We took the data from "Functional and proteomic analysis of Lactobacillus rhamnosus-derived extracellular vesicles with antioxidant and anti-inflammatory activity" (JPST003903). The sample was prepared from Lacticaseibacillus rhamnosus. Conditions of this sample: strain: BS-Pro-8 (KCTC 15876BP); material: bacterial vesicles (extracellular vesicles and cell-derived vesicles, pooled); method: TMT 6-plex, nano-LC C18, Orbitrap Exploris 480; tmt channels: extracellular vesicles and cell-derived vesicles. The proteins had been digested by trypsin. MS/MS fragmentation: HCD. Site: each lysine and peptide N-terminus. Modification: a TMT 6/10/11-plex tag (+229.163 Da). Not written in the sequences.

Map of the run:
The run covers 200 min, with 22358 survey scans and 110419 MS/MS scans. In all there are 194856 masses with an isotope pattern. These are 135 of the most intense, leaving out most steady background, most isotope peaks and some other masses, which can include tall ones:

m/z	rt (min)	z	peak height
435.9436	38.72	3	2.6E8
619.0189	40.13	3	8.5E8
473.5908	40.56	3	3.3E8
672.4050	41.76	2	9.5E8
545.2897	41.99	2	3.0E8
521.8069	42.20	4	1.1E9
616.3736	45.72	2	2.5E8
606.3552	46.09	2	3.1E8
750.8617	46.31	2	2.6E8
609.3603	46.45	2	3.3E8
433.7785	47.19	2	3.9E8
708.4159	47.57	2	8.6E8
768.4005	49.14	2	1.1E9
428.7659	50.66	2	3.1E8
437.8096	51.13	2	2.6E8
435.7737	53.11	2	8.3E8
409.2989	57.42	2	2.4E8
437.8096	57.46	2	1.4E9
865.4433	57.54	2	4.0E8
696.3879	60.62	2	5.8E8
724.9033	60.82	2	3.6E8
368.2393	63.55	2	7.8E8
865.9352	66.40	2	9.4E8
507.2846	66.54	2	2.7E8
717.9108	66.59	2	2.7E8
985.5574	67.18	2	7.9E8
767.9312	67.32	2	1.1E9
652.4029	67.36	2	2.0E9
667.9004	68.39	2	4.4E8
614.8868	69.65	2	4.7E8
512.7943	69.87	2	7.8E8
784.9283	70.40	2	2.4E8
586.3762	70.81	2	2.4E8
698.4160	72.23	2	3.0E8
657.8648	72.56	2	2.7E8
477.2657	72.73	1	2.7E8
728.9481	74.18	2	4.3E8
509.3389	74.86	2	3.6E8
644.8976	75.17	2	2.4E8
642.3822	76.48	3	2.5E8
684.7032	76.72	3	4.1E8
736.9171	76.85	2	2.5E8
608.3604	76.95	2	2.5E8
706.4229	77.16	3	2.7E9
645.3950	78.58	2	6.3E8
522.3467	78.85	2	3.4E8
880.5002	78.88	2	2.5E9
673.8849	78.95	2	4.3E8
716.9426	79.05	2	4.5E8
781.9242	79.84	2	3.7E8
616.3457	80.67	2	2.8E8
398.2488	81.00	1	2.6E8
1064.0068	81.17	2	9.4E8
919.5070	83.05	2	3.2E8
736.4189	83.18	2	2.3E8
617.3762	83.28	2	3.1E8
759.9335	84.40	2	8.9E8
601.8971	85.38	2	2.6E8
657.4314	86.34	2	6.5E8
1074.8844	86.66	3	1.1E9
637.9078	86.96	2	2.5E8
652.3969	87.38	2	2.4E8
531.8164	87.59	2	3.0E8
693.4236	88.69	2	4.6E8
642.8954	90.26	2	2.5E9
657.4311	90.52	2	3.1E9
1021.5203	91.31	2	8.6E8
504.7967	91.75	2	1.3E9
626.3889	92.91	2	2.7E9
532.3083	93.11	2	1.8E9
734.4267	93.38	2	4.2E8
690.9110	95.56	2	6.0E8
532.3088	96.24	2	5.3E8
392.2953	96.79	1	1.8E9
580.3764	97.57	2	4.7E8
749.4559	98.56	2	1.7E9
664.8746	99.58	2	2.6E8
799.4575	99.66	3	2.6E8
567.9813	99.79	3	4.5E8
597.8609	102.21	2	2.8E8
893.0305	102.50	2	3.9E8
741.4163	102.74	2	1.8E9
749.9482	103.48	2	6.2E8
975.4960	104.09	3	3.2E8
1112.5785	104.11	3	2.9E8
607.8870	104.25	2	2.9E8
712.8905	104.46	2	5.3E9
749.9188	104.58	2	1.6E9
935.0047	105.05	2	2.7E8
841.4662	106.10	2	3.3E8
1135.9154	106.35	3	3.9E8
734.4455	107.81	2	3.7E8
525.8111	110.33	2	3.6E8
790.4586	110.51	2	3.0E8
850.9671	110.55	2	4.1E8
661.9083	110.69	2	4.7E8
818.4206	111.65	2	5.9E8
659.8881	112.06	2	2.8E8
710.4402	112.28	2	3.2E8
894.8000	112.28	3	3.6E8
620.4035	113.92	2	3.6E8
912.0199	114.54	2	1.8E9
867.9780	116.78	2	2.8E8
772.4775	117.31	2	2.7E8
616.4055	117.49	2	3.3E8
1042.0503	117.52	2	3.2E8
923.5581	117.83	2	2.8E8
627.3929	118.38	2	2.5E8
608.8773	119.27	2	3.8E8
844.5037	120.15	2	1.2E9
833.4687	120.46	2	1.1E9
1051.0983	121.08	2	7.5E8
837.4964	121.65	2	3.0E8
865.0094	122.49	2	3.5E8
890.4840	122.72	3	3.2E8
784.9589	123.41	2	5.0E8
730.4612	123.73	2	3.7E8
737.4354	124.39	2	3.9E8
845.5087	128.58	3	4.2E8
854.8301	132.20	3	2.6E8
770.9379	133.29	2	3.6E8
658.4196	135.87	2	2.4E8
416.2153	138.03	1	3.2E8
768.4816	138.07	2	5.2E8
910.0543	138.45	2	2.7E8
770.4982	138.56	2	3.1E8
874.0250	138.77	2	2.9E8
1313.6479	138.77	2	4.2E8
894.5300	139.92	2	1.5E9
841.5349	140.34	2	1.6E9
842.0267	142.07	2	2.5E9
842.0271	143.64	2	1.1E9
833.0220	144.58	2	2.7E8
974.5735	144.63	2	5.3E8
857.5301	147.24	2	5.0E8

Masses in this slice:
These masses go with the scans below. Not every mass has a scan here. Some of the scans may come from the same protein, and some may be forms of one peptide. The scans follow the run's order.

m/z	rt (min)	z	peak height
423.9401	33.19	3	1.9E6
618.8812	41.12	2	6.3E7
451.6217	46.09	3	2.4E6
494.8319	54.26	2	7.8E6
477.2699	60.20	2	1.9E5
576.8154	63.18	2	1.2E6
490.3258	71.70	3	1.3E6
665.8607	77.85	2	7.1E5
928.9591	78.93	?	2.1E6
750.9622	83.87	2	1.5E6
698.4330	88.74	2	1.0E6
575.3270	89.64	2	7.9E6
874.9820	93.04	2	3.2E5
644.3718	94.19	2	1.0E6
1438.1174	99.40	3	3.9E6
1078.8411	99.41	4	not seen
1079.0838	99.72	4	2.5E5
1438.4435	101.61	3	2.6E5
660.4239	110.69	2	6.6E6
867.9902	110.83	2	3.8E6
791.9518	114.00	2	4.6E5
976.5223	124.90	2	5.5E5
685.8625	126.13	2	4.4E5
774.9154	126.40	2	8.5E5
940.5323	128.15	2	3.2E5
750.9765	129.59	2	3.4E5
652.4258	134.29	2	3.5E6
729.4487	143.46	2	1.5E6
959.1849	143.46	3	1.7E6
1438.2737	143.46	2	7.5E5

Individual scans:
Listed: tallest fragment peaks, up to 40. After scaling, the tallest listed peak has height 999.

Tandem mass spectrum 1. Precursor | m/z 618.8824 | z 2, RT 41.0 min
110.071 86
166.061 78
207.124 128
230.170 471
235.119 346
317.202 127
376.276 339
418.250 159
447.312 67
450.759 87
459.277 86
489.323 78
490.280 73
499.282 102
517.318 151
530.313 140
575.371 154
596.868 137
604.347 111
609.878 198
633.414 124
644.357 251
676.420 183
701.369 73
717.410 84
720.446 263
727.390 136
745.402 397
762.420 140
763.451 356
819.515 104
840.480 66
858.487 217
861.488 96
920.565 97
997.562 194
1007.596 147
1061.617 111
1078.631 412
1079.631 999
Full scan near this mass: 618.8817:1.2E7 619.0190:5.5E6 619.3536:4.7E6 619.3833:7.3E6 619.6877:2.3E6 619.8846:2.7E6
Ions assigned:
376.276: y1
633.414: y4
720.446: y5
819.515: y6
920.565: y7
317.202: b1
418.250: b2
517.318: b3
604.347: b4
762.420: b6
861.488: b7
489.323: a3
609.878: parent-H2O++
230.170: cleaved tag
Peptide: STVSGTVK
Chance of being right: 99%
Could also be: -
From: Biotin carboxyl carrier protein of acetyl-CoA carboxylase (accB, A0AB74IAP1)
Another precursor seems to contribute: SAAANTIPHSTGAAK (3+), giving y2 447.312, b3 459.277, b4 530.313, y4 575.371, b5 644.357, y5 676.420, b6 745.402, y6 763.451, b7 858.487, y8 997.562

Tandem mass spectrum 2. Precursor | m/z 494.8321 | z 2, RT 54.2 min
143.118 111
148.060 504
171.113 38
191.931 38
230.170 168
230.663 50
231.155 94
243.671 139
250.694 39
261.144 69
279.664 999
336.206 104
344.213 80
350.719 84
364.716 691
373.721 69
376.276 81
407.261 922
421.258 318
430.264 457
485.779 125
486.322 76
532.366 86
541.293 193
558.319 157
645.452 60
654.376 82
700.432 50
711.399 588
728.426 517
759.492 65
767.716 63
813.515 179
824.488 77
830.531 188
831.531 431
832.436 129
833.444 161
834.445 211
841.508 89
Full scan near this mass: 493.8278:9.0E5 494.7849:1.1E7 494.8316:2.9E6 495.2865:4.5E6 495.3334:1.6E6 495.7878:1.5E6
Ions assigned: none
Peptide: no confident match

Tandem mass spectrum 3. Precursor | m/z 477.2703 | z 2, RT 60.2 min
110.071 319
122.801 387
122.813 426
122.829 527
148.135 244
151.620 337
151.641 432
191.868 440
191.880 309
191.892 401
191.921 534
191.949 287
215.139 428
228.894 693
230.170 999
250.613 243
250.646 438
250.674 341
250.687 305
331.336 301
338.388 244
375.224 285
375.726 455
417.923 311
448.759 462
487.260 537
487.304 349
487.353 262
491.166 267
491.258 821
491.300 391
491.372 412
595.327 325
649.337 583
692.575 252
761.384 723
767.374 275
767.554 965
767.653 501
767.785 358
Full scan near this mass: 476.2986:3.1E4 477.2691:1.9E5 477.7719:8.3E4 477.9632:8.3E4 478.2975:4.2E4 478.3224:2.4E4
Ions assigned: none
Peptide: no reliable match

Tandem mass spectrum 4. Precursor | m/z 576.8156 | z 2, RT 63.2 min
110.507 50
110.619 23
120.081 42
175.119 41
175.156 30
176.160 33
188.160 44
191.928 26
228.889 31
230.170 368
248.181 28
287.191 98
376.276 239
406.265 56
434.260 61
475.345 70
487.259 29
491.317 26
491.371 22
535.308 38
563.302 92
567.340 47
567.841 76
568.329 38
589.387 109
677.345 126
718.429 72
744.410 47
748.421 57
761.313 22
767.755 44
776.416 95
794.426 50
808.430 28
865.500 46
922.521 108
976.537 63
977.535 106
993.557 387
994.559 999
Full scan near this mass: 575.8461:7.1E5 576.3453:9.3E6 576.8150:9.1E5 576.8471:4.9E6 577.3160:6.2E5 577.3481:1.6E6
Ions assigned:
175.119: y1
808.430: y7
744.410: b5
568.329: b3-H2O
120.081: immonium F
230.170: cleaved tag
Peptide: DQISAFSR
Chance of being right: 90%
Could also be: -
From: XRE family transcriptional regulator (BWR10_01065, A0A0E3CMU8)

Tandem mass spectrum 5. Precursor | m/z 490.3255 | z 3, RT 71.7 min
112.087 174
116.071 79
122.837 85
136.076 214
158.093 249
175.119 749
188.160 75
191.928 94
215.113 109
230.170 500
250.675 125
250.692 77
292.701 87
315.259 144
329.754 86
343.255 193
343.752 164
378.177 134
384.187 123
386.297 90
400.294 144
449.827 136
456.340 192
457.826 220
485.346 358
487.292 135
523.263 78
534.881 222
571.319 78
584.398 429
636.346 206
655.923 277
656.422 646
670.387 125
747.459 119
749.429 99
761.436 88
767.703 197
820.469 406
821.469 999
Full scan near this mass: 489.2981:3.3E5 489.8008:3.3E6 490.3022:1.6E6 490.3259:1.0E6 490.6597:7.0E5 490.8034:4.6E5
Ions assigned:
175.119: y1
571.319: y5
670.387: y6
343.752: b2++
400.294: b3++
449.827: b4++
485.346: b5++
534.881: b6++
158.093: y1-NH3
384.187: y3-NH3
112.087: immonium R-NH3
230.170: cleaved tag
Peptide: KVIVAVPER
Chance of being right: 99%
Could also be: -
From: DEAD/DEAH box helicase (E6L36_04920, A0AB74IAU6)

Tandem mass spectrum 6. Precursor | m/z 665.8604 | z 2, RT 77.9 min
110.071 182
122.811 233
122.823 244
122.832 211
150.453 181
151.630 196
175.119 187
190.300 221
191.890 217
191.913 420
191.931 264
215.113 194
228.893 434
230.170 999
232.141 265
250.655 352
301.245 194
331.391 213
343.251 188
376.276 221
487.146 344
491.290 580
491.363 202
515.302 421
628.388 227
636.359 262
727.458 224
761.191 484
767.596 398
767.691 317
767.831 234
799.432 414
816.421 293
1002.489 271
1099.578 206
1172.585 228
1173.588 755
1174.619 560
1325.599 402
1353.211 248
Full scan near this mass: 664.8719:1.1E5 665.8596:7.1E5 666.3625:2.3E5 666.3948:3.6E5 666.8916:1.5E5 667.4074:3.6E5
Ions assigned:
175.119: y1
232.141: y2
816.421: y7
1002.489: y9
515.302: b3
628.388: b4
727.458: b5
1099.578: b8
215.113: y2-NH3
301.245: a1
230.170: cleaved tag
Peptide: VADLVNEEGR
Chance of being right: 99%
Could also be: -
From: DEAD/DEAH box helicase (E6L36_04920, A0AB74IAU6)

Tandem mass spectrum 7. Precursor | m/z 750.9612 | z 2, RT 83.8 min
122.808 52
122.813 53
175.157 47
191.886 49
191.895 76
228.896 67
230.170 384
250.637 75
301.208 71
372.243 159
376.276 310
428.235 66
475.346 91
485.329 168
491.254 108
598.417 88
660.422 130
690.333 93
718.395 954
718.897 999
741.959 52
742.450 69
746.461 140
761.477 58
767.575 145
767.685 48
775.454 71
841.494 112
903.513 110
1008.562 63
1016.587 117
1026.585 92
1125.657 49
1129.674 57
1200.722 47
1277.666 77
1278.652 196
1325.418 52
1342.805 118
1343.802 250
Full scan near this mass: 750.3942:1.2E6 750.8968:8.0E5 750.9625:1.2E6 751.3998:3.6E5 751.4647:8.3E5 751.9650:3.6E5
Ions assigned:
376.276: y1
475.346: y2
660.422: y4
775.454: y5
903.513: y6
1016.587: y7
1129.674: y8
1200.722: y9
301.208: b1
372.243: b2
485.329: b3
598.417: b4
841.494: b6
1026.585: b8
1125.657: b9
1008.562: b8-H2O
741.959: parent-H2O++
742.450: parent-NH3++
230.170: cleaved tag
Peptide: AAILQDNAVK
Chance of being right: 99%
Could also be: -
From: DEAD/DEAH box helicase (E6L36_04920, A0AB74IAU6)

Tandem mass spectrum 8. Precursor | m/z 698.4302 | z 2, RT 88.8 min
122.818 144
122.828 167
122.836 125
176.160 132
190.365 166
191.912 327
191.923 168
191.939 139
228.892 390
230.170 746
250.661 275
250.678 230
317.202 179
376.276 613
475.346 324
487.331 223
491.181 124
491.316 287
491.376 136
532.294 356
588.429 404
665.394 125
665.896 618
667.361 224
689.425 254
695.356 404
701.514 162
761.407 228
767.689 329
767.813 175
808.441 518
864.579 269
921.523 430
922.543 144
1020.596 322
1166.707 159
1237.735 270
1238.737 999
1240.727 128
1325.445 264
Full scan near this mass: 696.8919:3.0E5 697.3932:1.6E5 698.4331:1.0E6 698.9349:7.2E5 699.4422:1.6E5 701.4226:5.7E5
Ions assigned:
376.276: y1
475.346: y2
588.429: y3
701.514: y4
864.579: y5
317.202: b1
532.294: b3
695.356: b4
808.441: b5
921.523: b6
1020.596: b7
667.361: a4
689.425: parent-H2O++
230.170: cleaved tag
Peptide: SSQYILVK
Chance of being right: 90%
Could also be: -
From: DEAD/DEAH box helicase (E6L36_04920, A0AB74IAU6)

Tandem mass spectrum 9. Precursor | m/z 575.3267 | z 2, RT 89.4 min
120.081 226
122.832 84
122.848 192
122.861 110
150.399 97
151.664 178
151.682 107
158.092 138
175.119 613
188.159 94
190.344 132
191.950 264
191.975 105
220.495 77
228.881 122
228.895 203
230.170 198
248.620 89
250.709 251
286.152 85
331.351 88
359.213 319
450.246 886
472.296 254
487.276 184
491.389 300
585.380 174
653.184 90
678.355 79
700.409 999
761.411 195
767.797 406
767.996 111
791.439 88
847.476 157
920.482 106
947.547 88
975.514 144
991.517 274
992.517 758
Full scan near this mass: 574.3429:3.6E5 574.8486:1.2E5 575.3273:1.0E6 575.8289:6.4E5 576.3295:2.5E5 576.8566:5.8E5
Ions assigned:
175.119: y1
450.246: y3
678.355: y5
791.439: y6
359.213: b1
472.296: b2
585.380: b3
700.409: b4
847.476: b5
158.092: y1-NH3
286.152: y2-NH3
120.081: immonium F
230.170: cleaved tag
Peptide: EIIDFQR
Chance of being right: 98%
Could also be: -
From: XRE family transcriptional regulator (BWR10_01065, A0A0E3CMU8)

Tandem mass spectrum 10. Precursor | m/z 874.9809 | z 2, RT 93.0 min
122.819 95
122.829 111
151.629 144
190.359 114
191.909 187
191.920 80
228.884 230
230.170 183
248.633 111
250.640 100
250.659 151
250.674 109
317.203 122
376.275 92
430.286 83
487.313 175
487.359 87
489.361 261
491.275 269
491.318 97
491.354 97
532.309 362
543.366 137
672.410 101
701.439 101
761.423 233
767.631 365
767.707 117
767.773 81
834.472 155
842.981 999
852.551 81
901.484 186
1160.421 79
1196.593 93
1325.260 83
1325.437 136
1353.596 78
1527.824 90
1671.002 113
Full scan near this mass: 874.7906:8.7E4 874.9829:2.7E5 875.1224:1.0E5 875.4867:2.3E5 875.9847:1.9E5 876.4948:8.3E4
Ions assigned:
376.275: y1
489.361: y2
701.439: y4
317.203: b1
430.286: b2
543.366: b3
672.410: b4
901.484: b6
1196.593: b9-CH4SO
842.981: parent-CH4SO++
230.170: cleaved tag
Peptide: SIIENDM[+15.9949]PDLK
Chance of being right: 99%
Could also be: -
From: DEAD/DEAH box helicase (E6L36_04920, A0AB74IAU6)

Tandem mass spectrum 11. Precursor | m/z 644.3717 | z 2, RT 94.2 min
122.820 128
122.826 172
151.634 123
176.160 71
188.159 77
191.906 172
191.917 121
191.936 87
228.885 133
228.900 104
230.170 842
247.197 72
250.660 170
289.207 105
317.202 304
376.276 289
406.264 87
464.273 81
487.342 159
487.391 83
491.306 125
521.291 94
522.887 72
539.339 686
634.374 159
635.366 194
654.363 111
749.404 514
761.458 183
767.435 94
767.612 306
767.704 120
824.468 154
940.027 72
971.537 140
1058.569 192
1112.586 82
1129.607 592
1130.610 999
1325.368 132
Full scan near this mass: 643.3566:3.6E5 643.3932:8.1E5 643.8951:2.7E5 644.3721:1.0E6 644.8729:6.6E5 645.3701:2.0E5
Ions assigned:
376.276: y1
539.339: y2
654.363: y3
767.435: y4
824.468: y5
971.537: y6
317.202: b1
464.273: b2
521.291: b3
634.374: b4
749.404: b5
289.207: a1
635.366: parent-H2O++
230.170: cleaved tag
Peptide: SFGIDYK
Chance of being right: 99%
Could also be: -
From: DEAD/DEAH box helicase (E6L36_04920, A0AB74IAU6)

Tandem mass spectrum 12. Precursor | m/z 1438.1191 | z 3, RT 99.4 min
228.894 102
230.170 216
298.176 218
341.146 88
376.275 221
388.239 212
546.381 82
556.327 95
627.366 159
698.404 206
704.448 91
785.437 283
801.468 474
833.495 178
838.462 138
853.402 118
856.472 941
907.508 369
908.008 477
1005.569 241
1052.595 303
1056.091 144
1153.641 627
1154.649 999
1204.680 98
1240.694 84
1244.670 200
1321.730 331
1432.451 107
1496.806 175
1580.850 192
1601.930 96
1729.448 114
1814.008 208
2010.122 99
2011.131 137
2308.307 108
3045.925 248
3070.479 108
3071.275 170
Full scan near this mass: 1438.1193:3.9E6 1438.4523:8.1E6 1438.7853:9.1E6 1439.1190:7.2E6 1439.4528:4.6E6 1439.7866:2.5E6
Ions assigned:
376.275: y1
546.381: y3
704.448: y5
833.495: y6
1244.670: y10
1601.930: y11
801.468: y11++
1814.008: y13
907.508: y13++
2010.122: y15
1005.569: y15++
1056.091: y16++
1204.680: y19++
388.239: b2
556.327: b4
627.366: b5
698.404: b6
785.437: b7
856.472: b8
1052.595: b10
1153.641: b11
1321.730: b13
838.462: b8-H2O
1432.451: parent-NH3+++
298.176: internal-PVT
341.146: internal-PEN
230.170: cleaved tag
908.008: y13++ 13C
2011.131: y15 13C
Peptide: ASPAAASAPVTPAPENTAATPVTPVPDKPQADEGTAVK
Chance of being right: 99%
Could also be: -
From: Biotin carboxyl carrier protein of acetyl-CoA carboxylase (accB, A0AB74IAP1)

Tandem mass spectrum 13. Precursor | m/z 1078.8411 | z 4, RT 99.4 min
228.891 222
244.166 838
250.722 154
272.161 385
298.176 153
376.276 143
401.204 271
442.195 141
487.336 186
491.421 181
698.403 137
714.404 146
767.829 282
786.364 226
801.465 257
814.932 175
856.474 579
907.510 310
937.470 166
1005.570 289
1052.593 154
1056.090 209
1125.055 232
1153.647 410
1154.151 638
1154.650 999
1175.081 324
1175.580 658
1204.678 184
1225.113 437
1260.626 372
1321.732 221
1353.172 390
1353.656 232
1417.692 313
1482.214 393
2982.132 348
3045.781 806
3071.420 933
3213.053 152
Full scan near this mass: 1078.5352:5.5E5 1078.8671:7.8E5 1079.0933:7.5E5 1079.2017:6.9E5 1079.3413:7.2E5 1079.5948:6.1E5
Same neutral mass as scan 12, at another charge and at about the same time. Shared peaks include that scan's b11, b13, y1, y11++, y13++, y15++, y16++ and y19++.
Ions assigned:
376.276: y1
801.465: y11++
907.510: y13++
1005.570: y15++
1056.090: y16++
1154.151: y18++
1204.678: y19++
698.403: b6
856.474: b8
1052.593: b10
1153.647: b11
1321.732: b13
272.161: internal-TAV
298.176: internal-PVT
442.195: internal-PENT
1154.650: y18++ 13C
Peptide: ASPAAASAPVTPAPENTAATPVTPVPDKPQADEGTAVK
Chance of being right: 90%
Could also be: -
From: Biotin carboxyl carrier protein of acetyl-CoA carboxylase (accB, A0AB74IAP1)

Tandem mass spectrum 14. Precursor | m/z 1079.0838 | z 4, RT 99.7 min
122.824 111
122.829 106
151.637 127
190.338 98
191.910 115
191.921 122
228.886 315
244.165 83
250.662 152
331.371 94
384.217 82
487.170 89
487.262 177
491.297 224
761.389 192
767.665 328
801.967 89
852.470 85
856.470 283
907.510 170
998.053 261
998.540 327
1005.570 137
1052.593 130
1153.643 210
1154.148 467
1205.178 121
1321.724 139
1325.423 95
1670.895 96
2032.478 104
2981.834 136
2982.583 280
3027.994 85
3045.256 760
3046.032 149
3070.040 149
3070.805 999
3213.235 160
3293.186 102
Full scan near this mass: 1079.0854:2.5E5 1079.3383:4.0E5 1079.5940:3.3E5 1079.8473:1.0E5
Ions assigned:
907.510: y13++
1005.570: y15++
1154.148: y18++
856.470: b8
1052.593: b10
1153.643: b11
1321.724: b13
Peptide: ASPAAASAPVTPAPEN[+0.9840]TAATPVTPVPDKPQADEGTAVK
Chance of being right: 45%
Could also be: ASPAAASAPVTPAPENTAATPVTPVPDKPQADEGTAVK isolated at M+1 [15%]; other [40%]
The 1 Da shift has two readings: isotope or deamidation.
From: Biotin carboxyl carrier protein of acetyl-CoA carboxylase (accB, A0AB74IAP1), if the peptide is right

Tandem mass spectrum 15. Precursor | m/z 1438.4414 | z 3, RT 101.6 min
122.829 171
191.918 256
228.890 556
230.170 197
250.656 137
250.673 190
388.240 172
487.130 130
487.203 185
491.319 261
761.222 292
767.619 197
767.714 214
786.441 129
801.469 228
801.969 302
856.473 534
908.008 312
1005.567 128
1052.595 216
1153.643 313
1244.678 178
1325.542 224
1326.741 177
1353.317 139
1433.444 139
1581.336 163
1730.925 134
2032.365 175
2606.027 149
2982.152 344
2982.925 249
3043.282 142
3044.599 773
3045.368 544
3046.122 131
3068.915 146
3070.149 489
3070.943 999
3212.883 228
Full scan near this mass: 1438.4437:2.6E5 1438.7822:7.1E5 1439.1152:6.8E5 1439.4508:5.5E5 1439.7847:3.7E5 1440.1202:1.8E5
Ions assigned:
1244.678: y10
801.469: y11++
1005.567: y15++
388.240: b2
856.473: b8
1052.595: b10
1153.643: b11
230.170: cleaved tag
801.969: y11++ 13C
Peptide: ASPAAASAPVTPAPEN[+0.9840]TAATPVTPVPDKPQADEGTAVK
Chance of being right: 45%
Could also be: ASPAAASAPVTPAPENTAATPVTPVPDKPQADEGTAVK isolated at M+1 [15%]; other [40%]
The 1 Da shift has two readings: isotope or deamidation.
From: Biotin carboxyl carrier protein of acetyl-CoA carboxylase (accB, A0AB74IAP1), if the peptide is right

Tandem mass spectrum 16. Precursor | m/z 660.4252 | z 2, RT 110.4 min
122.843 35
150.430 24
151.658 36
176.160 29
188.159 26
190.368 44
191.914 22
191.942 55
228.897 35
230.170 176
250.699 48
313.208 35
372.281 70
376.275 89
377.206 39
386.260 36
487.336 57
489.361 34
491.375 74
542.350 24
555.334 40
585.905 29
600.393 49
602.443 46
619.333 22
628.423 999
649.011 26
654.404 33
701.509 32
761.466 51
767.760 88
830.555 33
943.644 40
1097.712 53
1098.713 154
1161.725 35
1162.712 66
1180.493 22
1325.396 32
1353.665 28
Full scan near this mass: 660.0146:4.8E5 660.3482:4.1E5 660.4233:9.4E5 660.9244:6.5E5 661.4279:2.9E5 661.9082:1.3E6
Ions assigned:
376.275: y1
489.361: y2
602.443: y3
701.509: y4
830.555: y5
943.644: y6
377.206: b1
619.333: b3
555.334: b3-CH4SO
654.404: b4-CH4SO
628.423: parent-CH4SO++
230.170: cleaved tag
Peptide: M[+15.9949]IEVLIK
Chance of being right: 90%
Could also be: -
From: Biotin carboxyl carrier protein of acetyl-CoA carboxylase (accB, A0AB74IAP1)

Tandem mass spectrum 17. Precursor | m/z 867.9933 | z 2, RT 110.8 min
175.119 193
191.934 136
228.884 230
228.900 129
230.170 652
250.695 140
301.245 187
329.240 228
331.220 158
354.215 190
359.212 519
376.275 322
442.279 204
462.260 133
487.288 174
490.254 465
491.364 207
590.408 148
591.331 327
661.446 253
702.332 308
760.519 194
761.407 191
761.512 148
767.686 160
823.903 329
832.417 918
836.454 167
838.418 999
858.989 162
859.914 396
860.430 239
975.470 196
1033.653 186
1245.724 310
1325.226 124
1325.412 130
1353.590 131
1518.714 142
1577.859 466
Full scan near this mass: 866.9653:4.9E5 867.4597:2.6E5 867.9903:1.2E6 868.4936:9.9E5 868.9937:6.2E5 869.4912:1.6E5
Ions assigned:
376.275: y1
590.408: y3
661.446: y4
760.519: y5
1033.653: y8
1245.724: y10
359.212: b1
490.254: b2
702.332: b4
975.470: b7
331.220: a1
462.260: a2
858.989: parent-H2O++
230.170: cleaved tag
Peptide: EMPDSSVVATLK
Chance of being right: 99%
Could also be: -
From: XRE family transcriptional regulator (BWR10_01065, A0A0E3CMU8)

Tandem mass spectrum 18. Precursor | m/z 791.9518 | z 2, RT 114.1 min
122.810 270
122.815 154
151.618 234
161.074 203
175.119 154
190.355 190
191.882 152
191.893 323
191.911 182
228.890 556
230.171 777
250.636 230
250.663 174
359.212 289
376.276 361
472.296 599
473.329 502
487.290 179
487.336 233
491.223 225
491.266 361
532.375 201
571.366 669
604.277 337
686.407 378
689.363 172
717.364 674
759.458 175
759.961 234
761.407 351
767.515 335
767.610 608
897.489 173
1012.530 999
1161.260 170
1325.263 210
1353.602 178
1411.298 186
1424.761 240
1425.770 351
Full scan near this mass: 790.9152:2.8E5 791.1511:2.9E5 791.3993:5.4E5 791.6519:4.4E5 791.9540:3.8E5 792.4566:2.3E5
Ions assigned:
376.276: y1
686.407: y3
1012.530: y6
359.212: b1
472.296: b2
571.366: b3
897.489: b6
230.171: cleaved tag
Peptide: ELVPNDYFK
Chance of being right: 65%
Could also be: other [35%]
From: Transcriptional regulator (CYJ91_09760, A0AAP8IZ36), if the peptide is right

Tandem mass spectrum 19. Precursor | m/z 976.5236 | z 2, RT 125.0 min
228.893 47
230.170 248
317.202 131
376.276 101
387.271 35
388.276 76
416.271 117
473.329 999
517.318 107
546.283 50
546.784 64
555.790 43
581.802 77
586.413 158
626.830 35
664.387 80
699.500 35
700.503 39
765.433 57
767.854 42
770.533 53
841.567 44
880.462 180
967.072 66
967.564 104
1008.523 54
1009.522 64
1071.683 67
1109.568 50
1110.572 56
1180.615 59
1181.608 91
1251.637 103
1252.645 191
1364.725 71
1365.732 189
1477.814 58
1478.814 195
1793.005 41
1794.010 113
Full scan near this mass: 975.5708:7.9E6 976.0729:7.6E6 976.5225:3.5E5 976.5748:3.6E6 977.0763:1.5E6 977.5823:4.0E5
Ions assigned:
387.271: y3
230.170: cleaved tag
Peptide: AYEVLSQNIDSDVLR isolated at M+1
Chance of being right: 60%
Could also be: other [40%]
From: DEAD/DEAH box helicase (E6L36_04920, A0AB74IAU6), if the peptide is right

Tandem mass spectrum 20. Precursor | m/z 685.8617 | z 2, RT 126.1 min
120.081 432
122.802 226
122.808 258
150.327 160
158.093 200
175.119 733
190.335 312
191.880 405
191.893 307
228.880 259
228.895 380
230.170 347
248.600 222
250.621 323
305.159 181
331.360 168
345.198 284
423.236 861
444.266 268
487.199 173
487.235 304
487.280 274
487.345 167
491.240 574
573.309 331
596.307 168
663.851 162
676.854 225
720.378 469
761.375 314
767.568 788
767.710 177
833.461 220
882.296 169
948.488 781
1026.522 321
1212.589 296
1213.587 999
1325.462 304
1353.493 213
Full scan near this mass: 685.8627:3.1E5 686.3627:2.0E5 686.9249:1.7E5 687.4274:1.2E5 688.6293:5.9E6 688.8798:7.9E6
Ions assigned:
175.119: y1
423.236: y3
1026.522: y8
345.198: b1
444.266: b2
573.309: b3
720.378: b4
833.461: b5
948.488: b6
158.093: y1-NH3
305.159: y2-NH3
676.854: parent-H2O++
120.081: immonium F
230.170: cleaved tag
Peptide: DVEFLDTFR
Chance of being right: 99%
Could also be: -
From: Transcriptional regulator (CYJ91_09760, A0AAP8IZ36)

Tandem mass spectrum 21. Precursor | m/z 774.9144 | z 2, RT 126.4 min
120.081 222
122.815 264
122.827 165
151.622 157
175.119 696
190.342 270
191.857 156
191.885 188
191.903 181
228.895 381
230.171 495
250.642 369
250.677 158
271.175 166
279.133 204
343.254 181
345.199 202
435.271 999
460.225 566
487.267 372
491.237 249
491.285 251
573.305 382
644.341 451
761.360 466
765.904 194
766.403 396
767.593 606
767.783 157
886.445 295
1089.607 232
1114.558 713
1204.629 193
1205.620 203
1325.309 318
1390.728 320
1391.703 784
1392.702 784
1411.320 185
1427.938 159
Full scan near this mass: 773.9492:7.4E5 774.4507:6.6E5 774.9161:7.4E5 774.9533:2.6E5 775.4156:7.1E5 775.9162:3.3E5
Ions assigned:
175.119: y1
435.271: y3
1089.607: y9
1204.629: y10
345.199: b1
460.225: b2
573.305: b3
644.341: b4
886.445: b6
1114.558: b8
271.175: y2-NH3
765.904: parent-H2O++
766.403: parent-NH3++
120.081: immonium F
230.171: cleaved tag
Peptide: DDLANQIDFLR
Chance of being right: 99%
Could also be: -
From: IS607 family transposase (E6L36_12610, A0A508Z3J9)

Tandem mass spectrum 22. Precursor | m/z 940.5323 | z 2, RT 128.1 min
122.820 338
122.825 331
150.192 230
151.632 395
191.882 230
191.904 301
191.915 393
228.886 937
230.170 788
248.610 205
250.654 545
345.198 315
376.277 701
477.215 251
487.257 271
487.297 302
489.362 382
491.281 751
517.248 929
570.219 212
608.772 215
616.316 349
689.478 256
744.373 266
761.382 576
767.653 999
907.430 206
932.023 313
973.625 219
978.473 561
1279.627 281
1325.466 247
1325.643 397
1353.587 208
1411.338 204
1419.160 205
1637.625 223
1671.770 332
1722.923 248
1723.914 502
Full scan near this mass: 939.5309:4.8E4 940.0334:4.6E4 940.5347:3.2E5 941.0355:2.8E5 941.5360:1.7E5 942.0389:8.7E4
Ions assigned:
376.277: y1
489.362: y2
689.478: y4
973.625: y7
345.198: b1
517.248: b3
616.316: b4
744.373: b5
907.430: b6
978.473: b7
932.023: parent-NH3++
230.170: cleaved tag
Peptide: DGDVQYAVNSILK
Chance of being right: 99%
Could also be: -
From: DEAD/DEAH box helicase (E6L36_04920, A0AB74IAU6)

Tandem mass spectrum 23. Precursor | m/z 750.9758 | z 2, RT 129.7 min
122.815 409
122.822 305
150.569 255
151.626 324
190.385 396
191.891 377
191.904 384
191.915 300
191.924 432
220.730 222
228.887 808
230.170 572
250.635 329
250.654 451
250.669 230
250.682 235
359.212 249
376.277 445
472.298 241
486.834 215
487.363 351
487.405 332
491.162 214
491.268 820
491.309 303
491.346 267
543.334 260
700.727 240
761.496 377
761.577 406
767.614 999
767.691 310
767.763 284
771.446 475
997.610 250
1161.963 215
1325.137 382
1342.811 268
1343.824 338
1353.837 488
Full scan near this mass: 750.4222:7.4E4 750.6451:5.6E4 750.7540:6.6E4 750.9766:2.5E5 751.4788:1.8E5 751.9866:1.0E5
Ions assigned:
376.277: y1
359.212: b1
472.298: b2
543.334: b3
771.446: b5
997.610: b7
230.170: cleaved tag
Peptide: EIALDLIQK
Chance of being right: 90%
Could also be: -
From: Transcriptional regulator (CYJ91_09760, A0AAP8IZ36)

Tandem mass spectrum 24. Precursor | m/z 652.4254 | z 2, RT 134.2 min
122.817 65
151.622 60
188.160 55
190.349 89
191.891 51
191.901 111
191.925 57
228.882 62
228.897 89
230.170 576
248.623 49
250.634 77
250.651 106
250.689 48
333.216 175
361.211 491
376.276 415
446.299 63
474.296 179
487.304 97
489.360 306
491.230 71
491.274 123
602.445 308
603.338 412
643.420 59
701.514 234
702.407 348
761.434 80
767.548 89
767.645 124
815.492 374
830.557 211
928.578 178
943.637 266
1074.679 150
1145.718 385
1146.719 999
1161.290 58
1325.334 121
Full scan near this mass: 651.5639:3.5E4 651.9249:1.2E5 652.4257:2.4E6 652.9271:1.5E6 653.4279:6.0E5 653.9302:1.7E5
Against scan 16, this peptide measures about 16.00 Da lighter. Shared peaks include that scan's y1, y2, y3, y4, y5 and y6. Moved by the same mass: that scan's b1 to 361.211, b3 to 603.338.
Ions assigned:
376.276: y1
489.360: y2
602.445: y3
701.514: y4
830.557: y5
943.637: y6
361.211: b1
474.296: b2
603.338: b3
702.407: b4
815.492: b5
928.578: b6
333.216: a1
446.299: a2
643.420: parent-H2O++
230.170: cleaved tag
Peptide: MIEVLIK
Chance of being right: 99%
Could also be: -
From: Biotin carboxyl carrier protein of acetyl-CoA carboxylase (accB, A0AB74IAP1)

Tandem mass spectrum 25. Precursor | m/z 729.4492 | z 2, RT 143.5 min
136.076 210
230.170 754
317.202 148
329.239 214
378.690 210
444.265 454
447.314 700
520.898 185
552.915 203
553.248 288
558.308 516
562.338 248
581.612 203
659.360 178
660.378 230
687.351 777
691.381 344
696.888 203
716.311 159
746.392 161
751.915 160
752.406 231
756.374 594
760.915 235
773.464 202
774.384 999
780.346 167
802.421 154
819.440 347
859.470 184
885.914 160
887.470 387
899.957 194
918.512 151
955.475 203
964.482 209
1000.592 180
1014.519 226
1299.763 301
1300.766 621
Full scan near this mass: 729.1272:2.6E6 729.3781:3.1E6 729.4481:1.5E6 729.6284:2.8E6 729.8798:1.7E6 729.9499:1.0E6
Ions assigned:
317.202: b1
660.378: b4
773.464: b5
1000.592: b7
562.338: y10-H2O++
230.170: cleaved tag
Peptide: SLTEIVQIIGR
Chance of being right: 90%
Could also be: -
From: DEAD/DEAH box helicase (E6L36_04920, A0AB74IAU6)

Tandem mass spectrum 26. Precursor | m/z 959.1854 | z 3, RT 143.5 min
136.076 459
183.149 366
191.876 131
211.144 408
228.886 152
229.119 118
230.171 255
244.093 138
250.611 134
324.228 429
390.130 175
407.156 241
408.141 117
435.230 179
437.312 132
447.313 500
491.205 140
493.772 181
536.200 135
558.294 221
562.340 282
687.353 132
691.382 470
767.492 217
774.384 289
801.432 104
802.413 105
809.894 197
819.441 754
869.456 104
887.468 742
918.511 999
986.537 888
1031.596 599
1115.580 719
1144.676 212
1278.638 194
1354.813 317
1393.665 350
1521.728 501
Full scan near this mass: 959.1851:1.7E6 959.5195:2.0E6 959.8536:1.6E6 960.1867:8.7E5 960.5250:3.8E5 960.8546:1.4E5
Ions assigned:
447.313: y2
562.340: y3
691.382: y4
819.441: y5
918.511: y6
1031.596: y7
1144.676: y8
1354.813: y10
687.353: b4
774.384: b5
887.468: b6
986.537: b7
1115.580: b8
1278.638: b9
1393.665: b10
1521.728: b11
801.432: y5-H2O
802.413: y5-NH3
869.456: b6-H2O
183.149: internal-PL-CO
211.144: internal-PL
229.119: internal-VE
244.093: internal-NE
324.228: internal-PLL
390.130: internal-EYD-H2O
407.156: internal-YDQ
408.141: internal-EYD
437.312: internal-PLLI
536.200: internal-EYDQ
136.076: immonium Y
230.171: cleaved tag
Peptide: VDNESLVEYDQPLLIVQEDKA
Chance of being right: 99%
Could also be: -
From: Biotin carboxyl carrier protein of acetyl-CoA carboxylase (accB, A0AB74IAP1)

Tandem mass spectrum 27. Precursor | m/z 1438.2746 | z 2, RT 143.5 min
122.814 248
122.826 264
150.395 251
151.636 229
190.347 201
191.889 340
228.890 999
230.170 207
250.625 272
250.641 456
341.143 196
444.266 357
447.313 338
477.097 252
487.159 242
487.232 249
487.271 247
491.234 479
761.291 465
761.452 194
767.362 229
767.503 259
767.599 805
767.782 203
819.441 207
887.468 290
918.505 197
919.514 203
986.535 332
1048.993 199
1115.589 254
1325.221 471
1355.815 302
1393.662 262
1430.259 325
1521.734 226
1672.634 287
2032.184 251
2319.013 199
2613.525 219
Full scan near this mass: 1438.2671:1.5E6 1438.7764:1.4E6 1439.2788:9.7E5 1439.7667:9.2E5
Same neutral mass as scan 26, in a different charge state and at about the same time. The peaks in common include that scan's b6, b7, b10, b11, y2, y5 and y6.
Ions assigned:
447.313: y2
819.441: y5
918.505: y6
444.266: b2
887.468: b6
986.535: b7
1393.662: b10
1521.734: b11
341.143: internal-DQP
230.170: cleaved tag
919.514: y6 13C
Peptide: VDNESLVEYDQPLLIVQEDKA
Chance of being right: 90%
Could also be: -
From: Biotin carboxyl carrier protein of acetyl-CoA carboxylase (accB, A0AB74IAP1)

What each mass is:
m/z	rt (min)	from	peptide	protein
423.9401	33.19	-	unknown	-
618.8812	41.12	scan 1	STVSGTVK	accB
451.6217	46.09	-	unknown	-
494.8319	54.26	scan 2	unknown	-
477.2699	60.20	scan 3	unknown	-
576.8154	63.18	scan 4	DQISAFSR	XRE family transcriptional regulator (A0A0E3CMU8)
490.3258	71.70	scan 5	KVIVAVPER	DEAD/DEAH box helicase (A0AB74IAU6)
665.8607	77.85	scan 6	VADLVNEEGR	DEAD/DEAH box helicase (A0AB74IAU6)
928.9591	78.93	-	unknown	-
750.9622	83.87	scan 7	AAILQDNAVK	DEAD/DEAH box helicase (A0AB74IAU6)
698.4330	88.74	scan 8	SSQYILVK	DEAD/DEAH box helicase (A0AB74IAU6)
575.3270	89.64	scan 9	EIIDFQR	XRE family transcriptional regulator (A0A0E3CMU8)
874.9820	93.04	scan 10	SIIENDM[+15.9949]PDLK	DEAD/DEAH box helicase (A0AB74IAU6)
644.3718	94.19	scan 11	SFGIDYK	DEAD/DEAH box helicase (A0AB74IAU6)
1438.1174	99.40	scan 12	ASPAAASAPVTPAPENTAATPVTPVPDKPQADEGTAVK	accB
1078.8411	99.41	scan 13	ASPAAASAPVTPAPENTAATPVTPVPDKPQADEGTAVK	accB
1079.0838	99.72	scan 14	ASPAAASAPVTPAPEN[+0.9840]TAATPVTPVPDKPQADEGTAVK (only a guess)	accB, if the peptide is right
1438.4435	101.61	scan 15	ASPAAASAPVTPAPEN[+0.9840]TAATPVTPVPDKPQADEGTAVK (only a guess)	accB, if the peptide is right
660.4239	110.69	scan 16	M[+15.9949]IEVLIK	accB
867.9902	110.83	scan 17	EMPDSSVVATLK	XRE family transcriptional regulator (A0A0E3CMU8)
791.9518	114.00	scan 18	ELVPNDYFK (uncertain)	Transcriptional regulator (A0AAP8IZ36), if the peptide is right
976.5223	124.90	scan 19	AYEVLSQNIDSDVLR isolated at M+1 (uncertain)	DEAD/DEAH box helicase (A0AB74IAU6), if the peptide is right
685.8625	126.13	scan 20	DVEFLDTFR	Transcriptional regulator (A0AAP8IZ36)
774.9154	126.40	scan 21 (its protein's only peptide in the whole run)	DDLANQIDFLR	IS607 family transposase (A0A508Z3J9) (rests on one peptide)
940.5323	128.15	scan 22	DGDVQYAVNSILK	DEAD/DEAH box helicase (A0AB74IAU6)
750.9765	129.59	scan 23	EIALDLIQK	Transcriptional regulator (A0AAP8IZ36)
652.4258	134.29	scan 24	MIEVLIK	accB
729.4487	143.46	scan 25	SLTEIVQIIGR	DEAD/DEAH box helicase (A0AB74IAU6)
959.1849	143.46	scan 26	VDNESLVEYDQPLLIVQEDKA	accB
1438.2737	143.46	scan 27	VDNESLVEYDQPLLIVQEDKA	accB

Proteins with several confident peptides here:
- Scans 1, 12, 13, 16, 24, 26 and 27: 4 peptides of Biotin carboxyl carrier protein of acetyl-CoA carboxylase (accB, A0AB74IAP1). These scans cover residues 5-11, 35-72, 117-124 and 128-148 of its 148 residues. Scans 14 and 15 may belong here too.
- Scans 4, 9 and 17: 3 peptides of XRE family transcriptional regulator (BWR10_01065, A0A0E3CMU8). These scans cover residues 5-19 and 47-58 of its 68 residues.
- Scans 5, 6, 7, 8, 10, 11, 22 and 25: 8 peptides of DEAD/DEAH box helicase (E6L36_04920, A0AB74IAU6). These scans cover residues 37-44, 70-78, 230-236, 309-318, 363-373, 397-409 and 459-479 of its 650 residues. Scan 19 may belong here too.
- Scans 20 and 23: 2 peptides of Transcriptional regulator (CYJ91_09760, A0AAP8IZ36). These scans cover residues 126-134 and 473-481 of its 523 residues. Scan 18 may belong here too.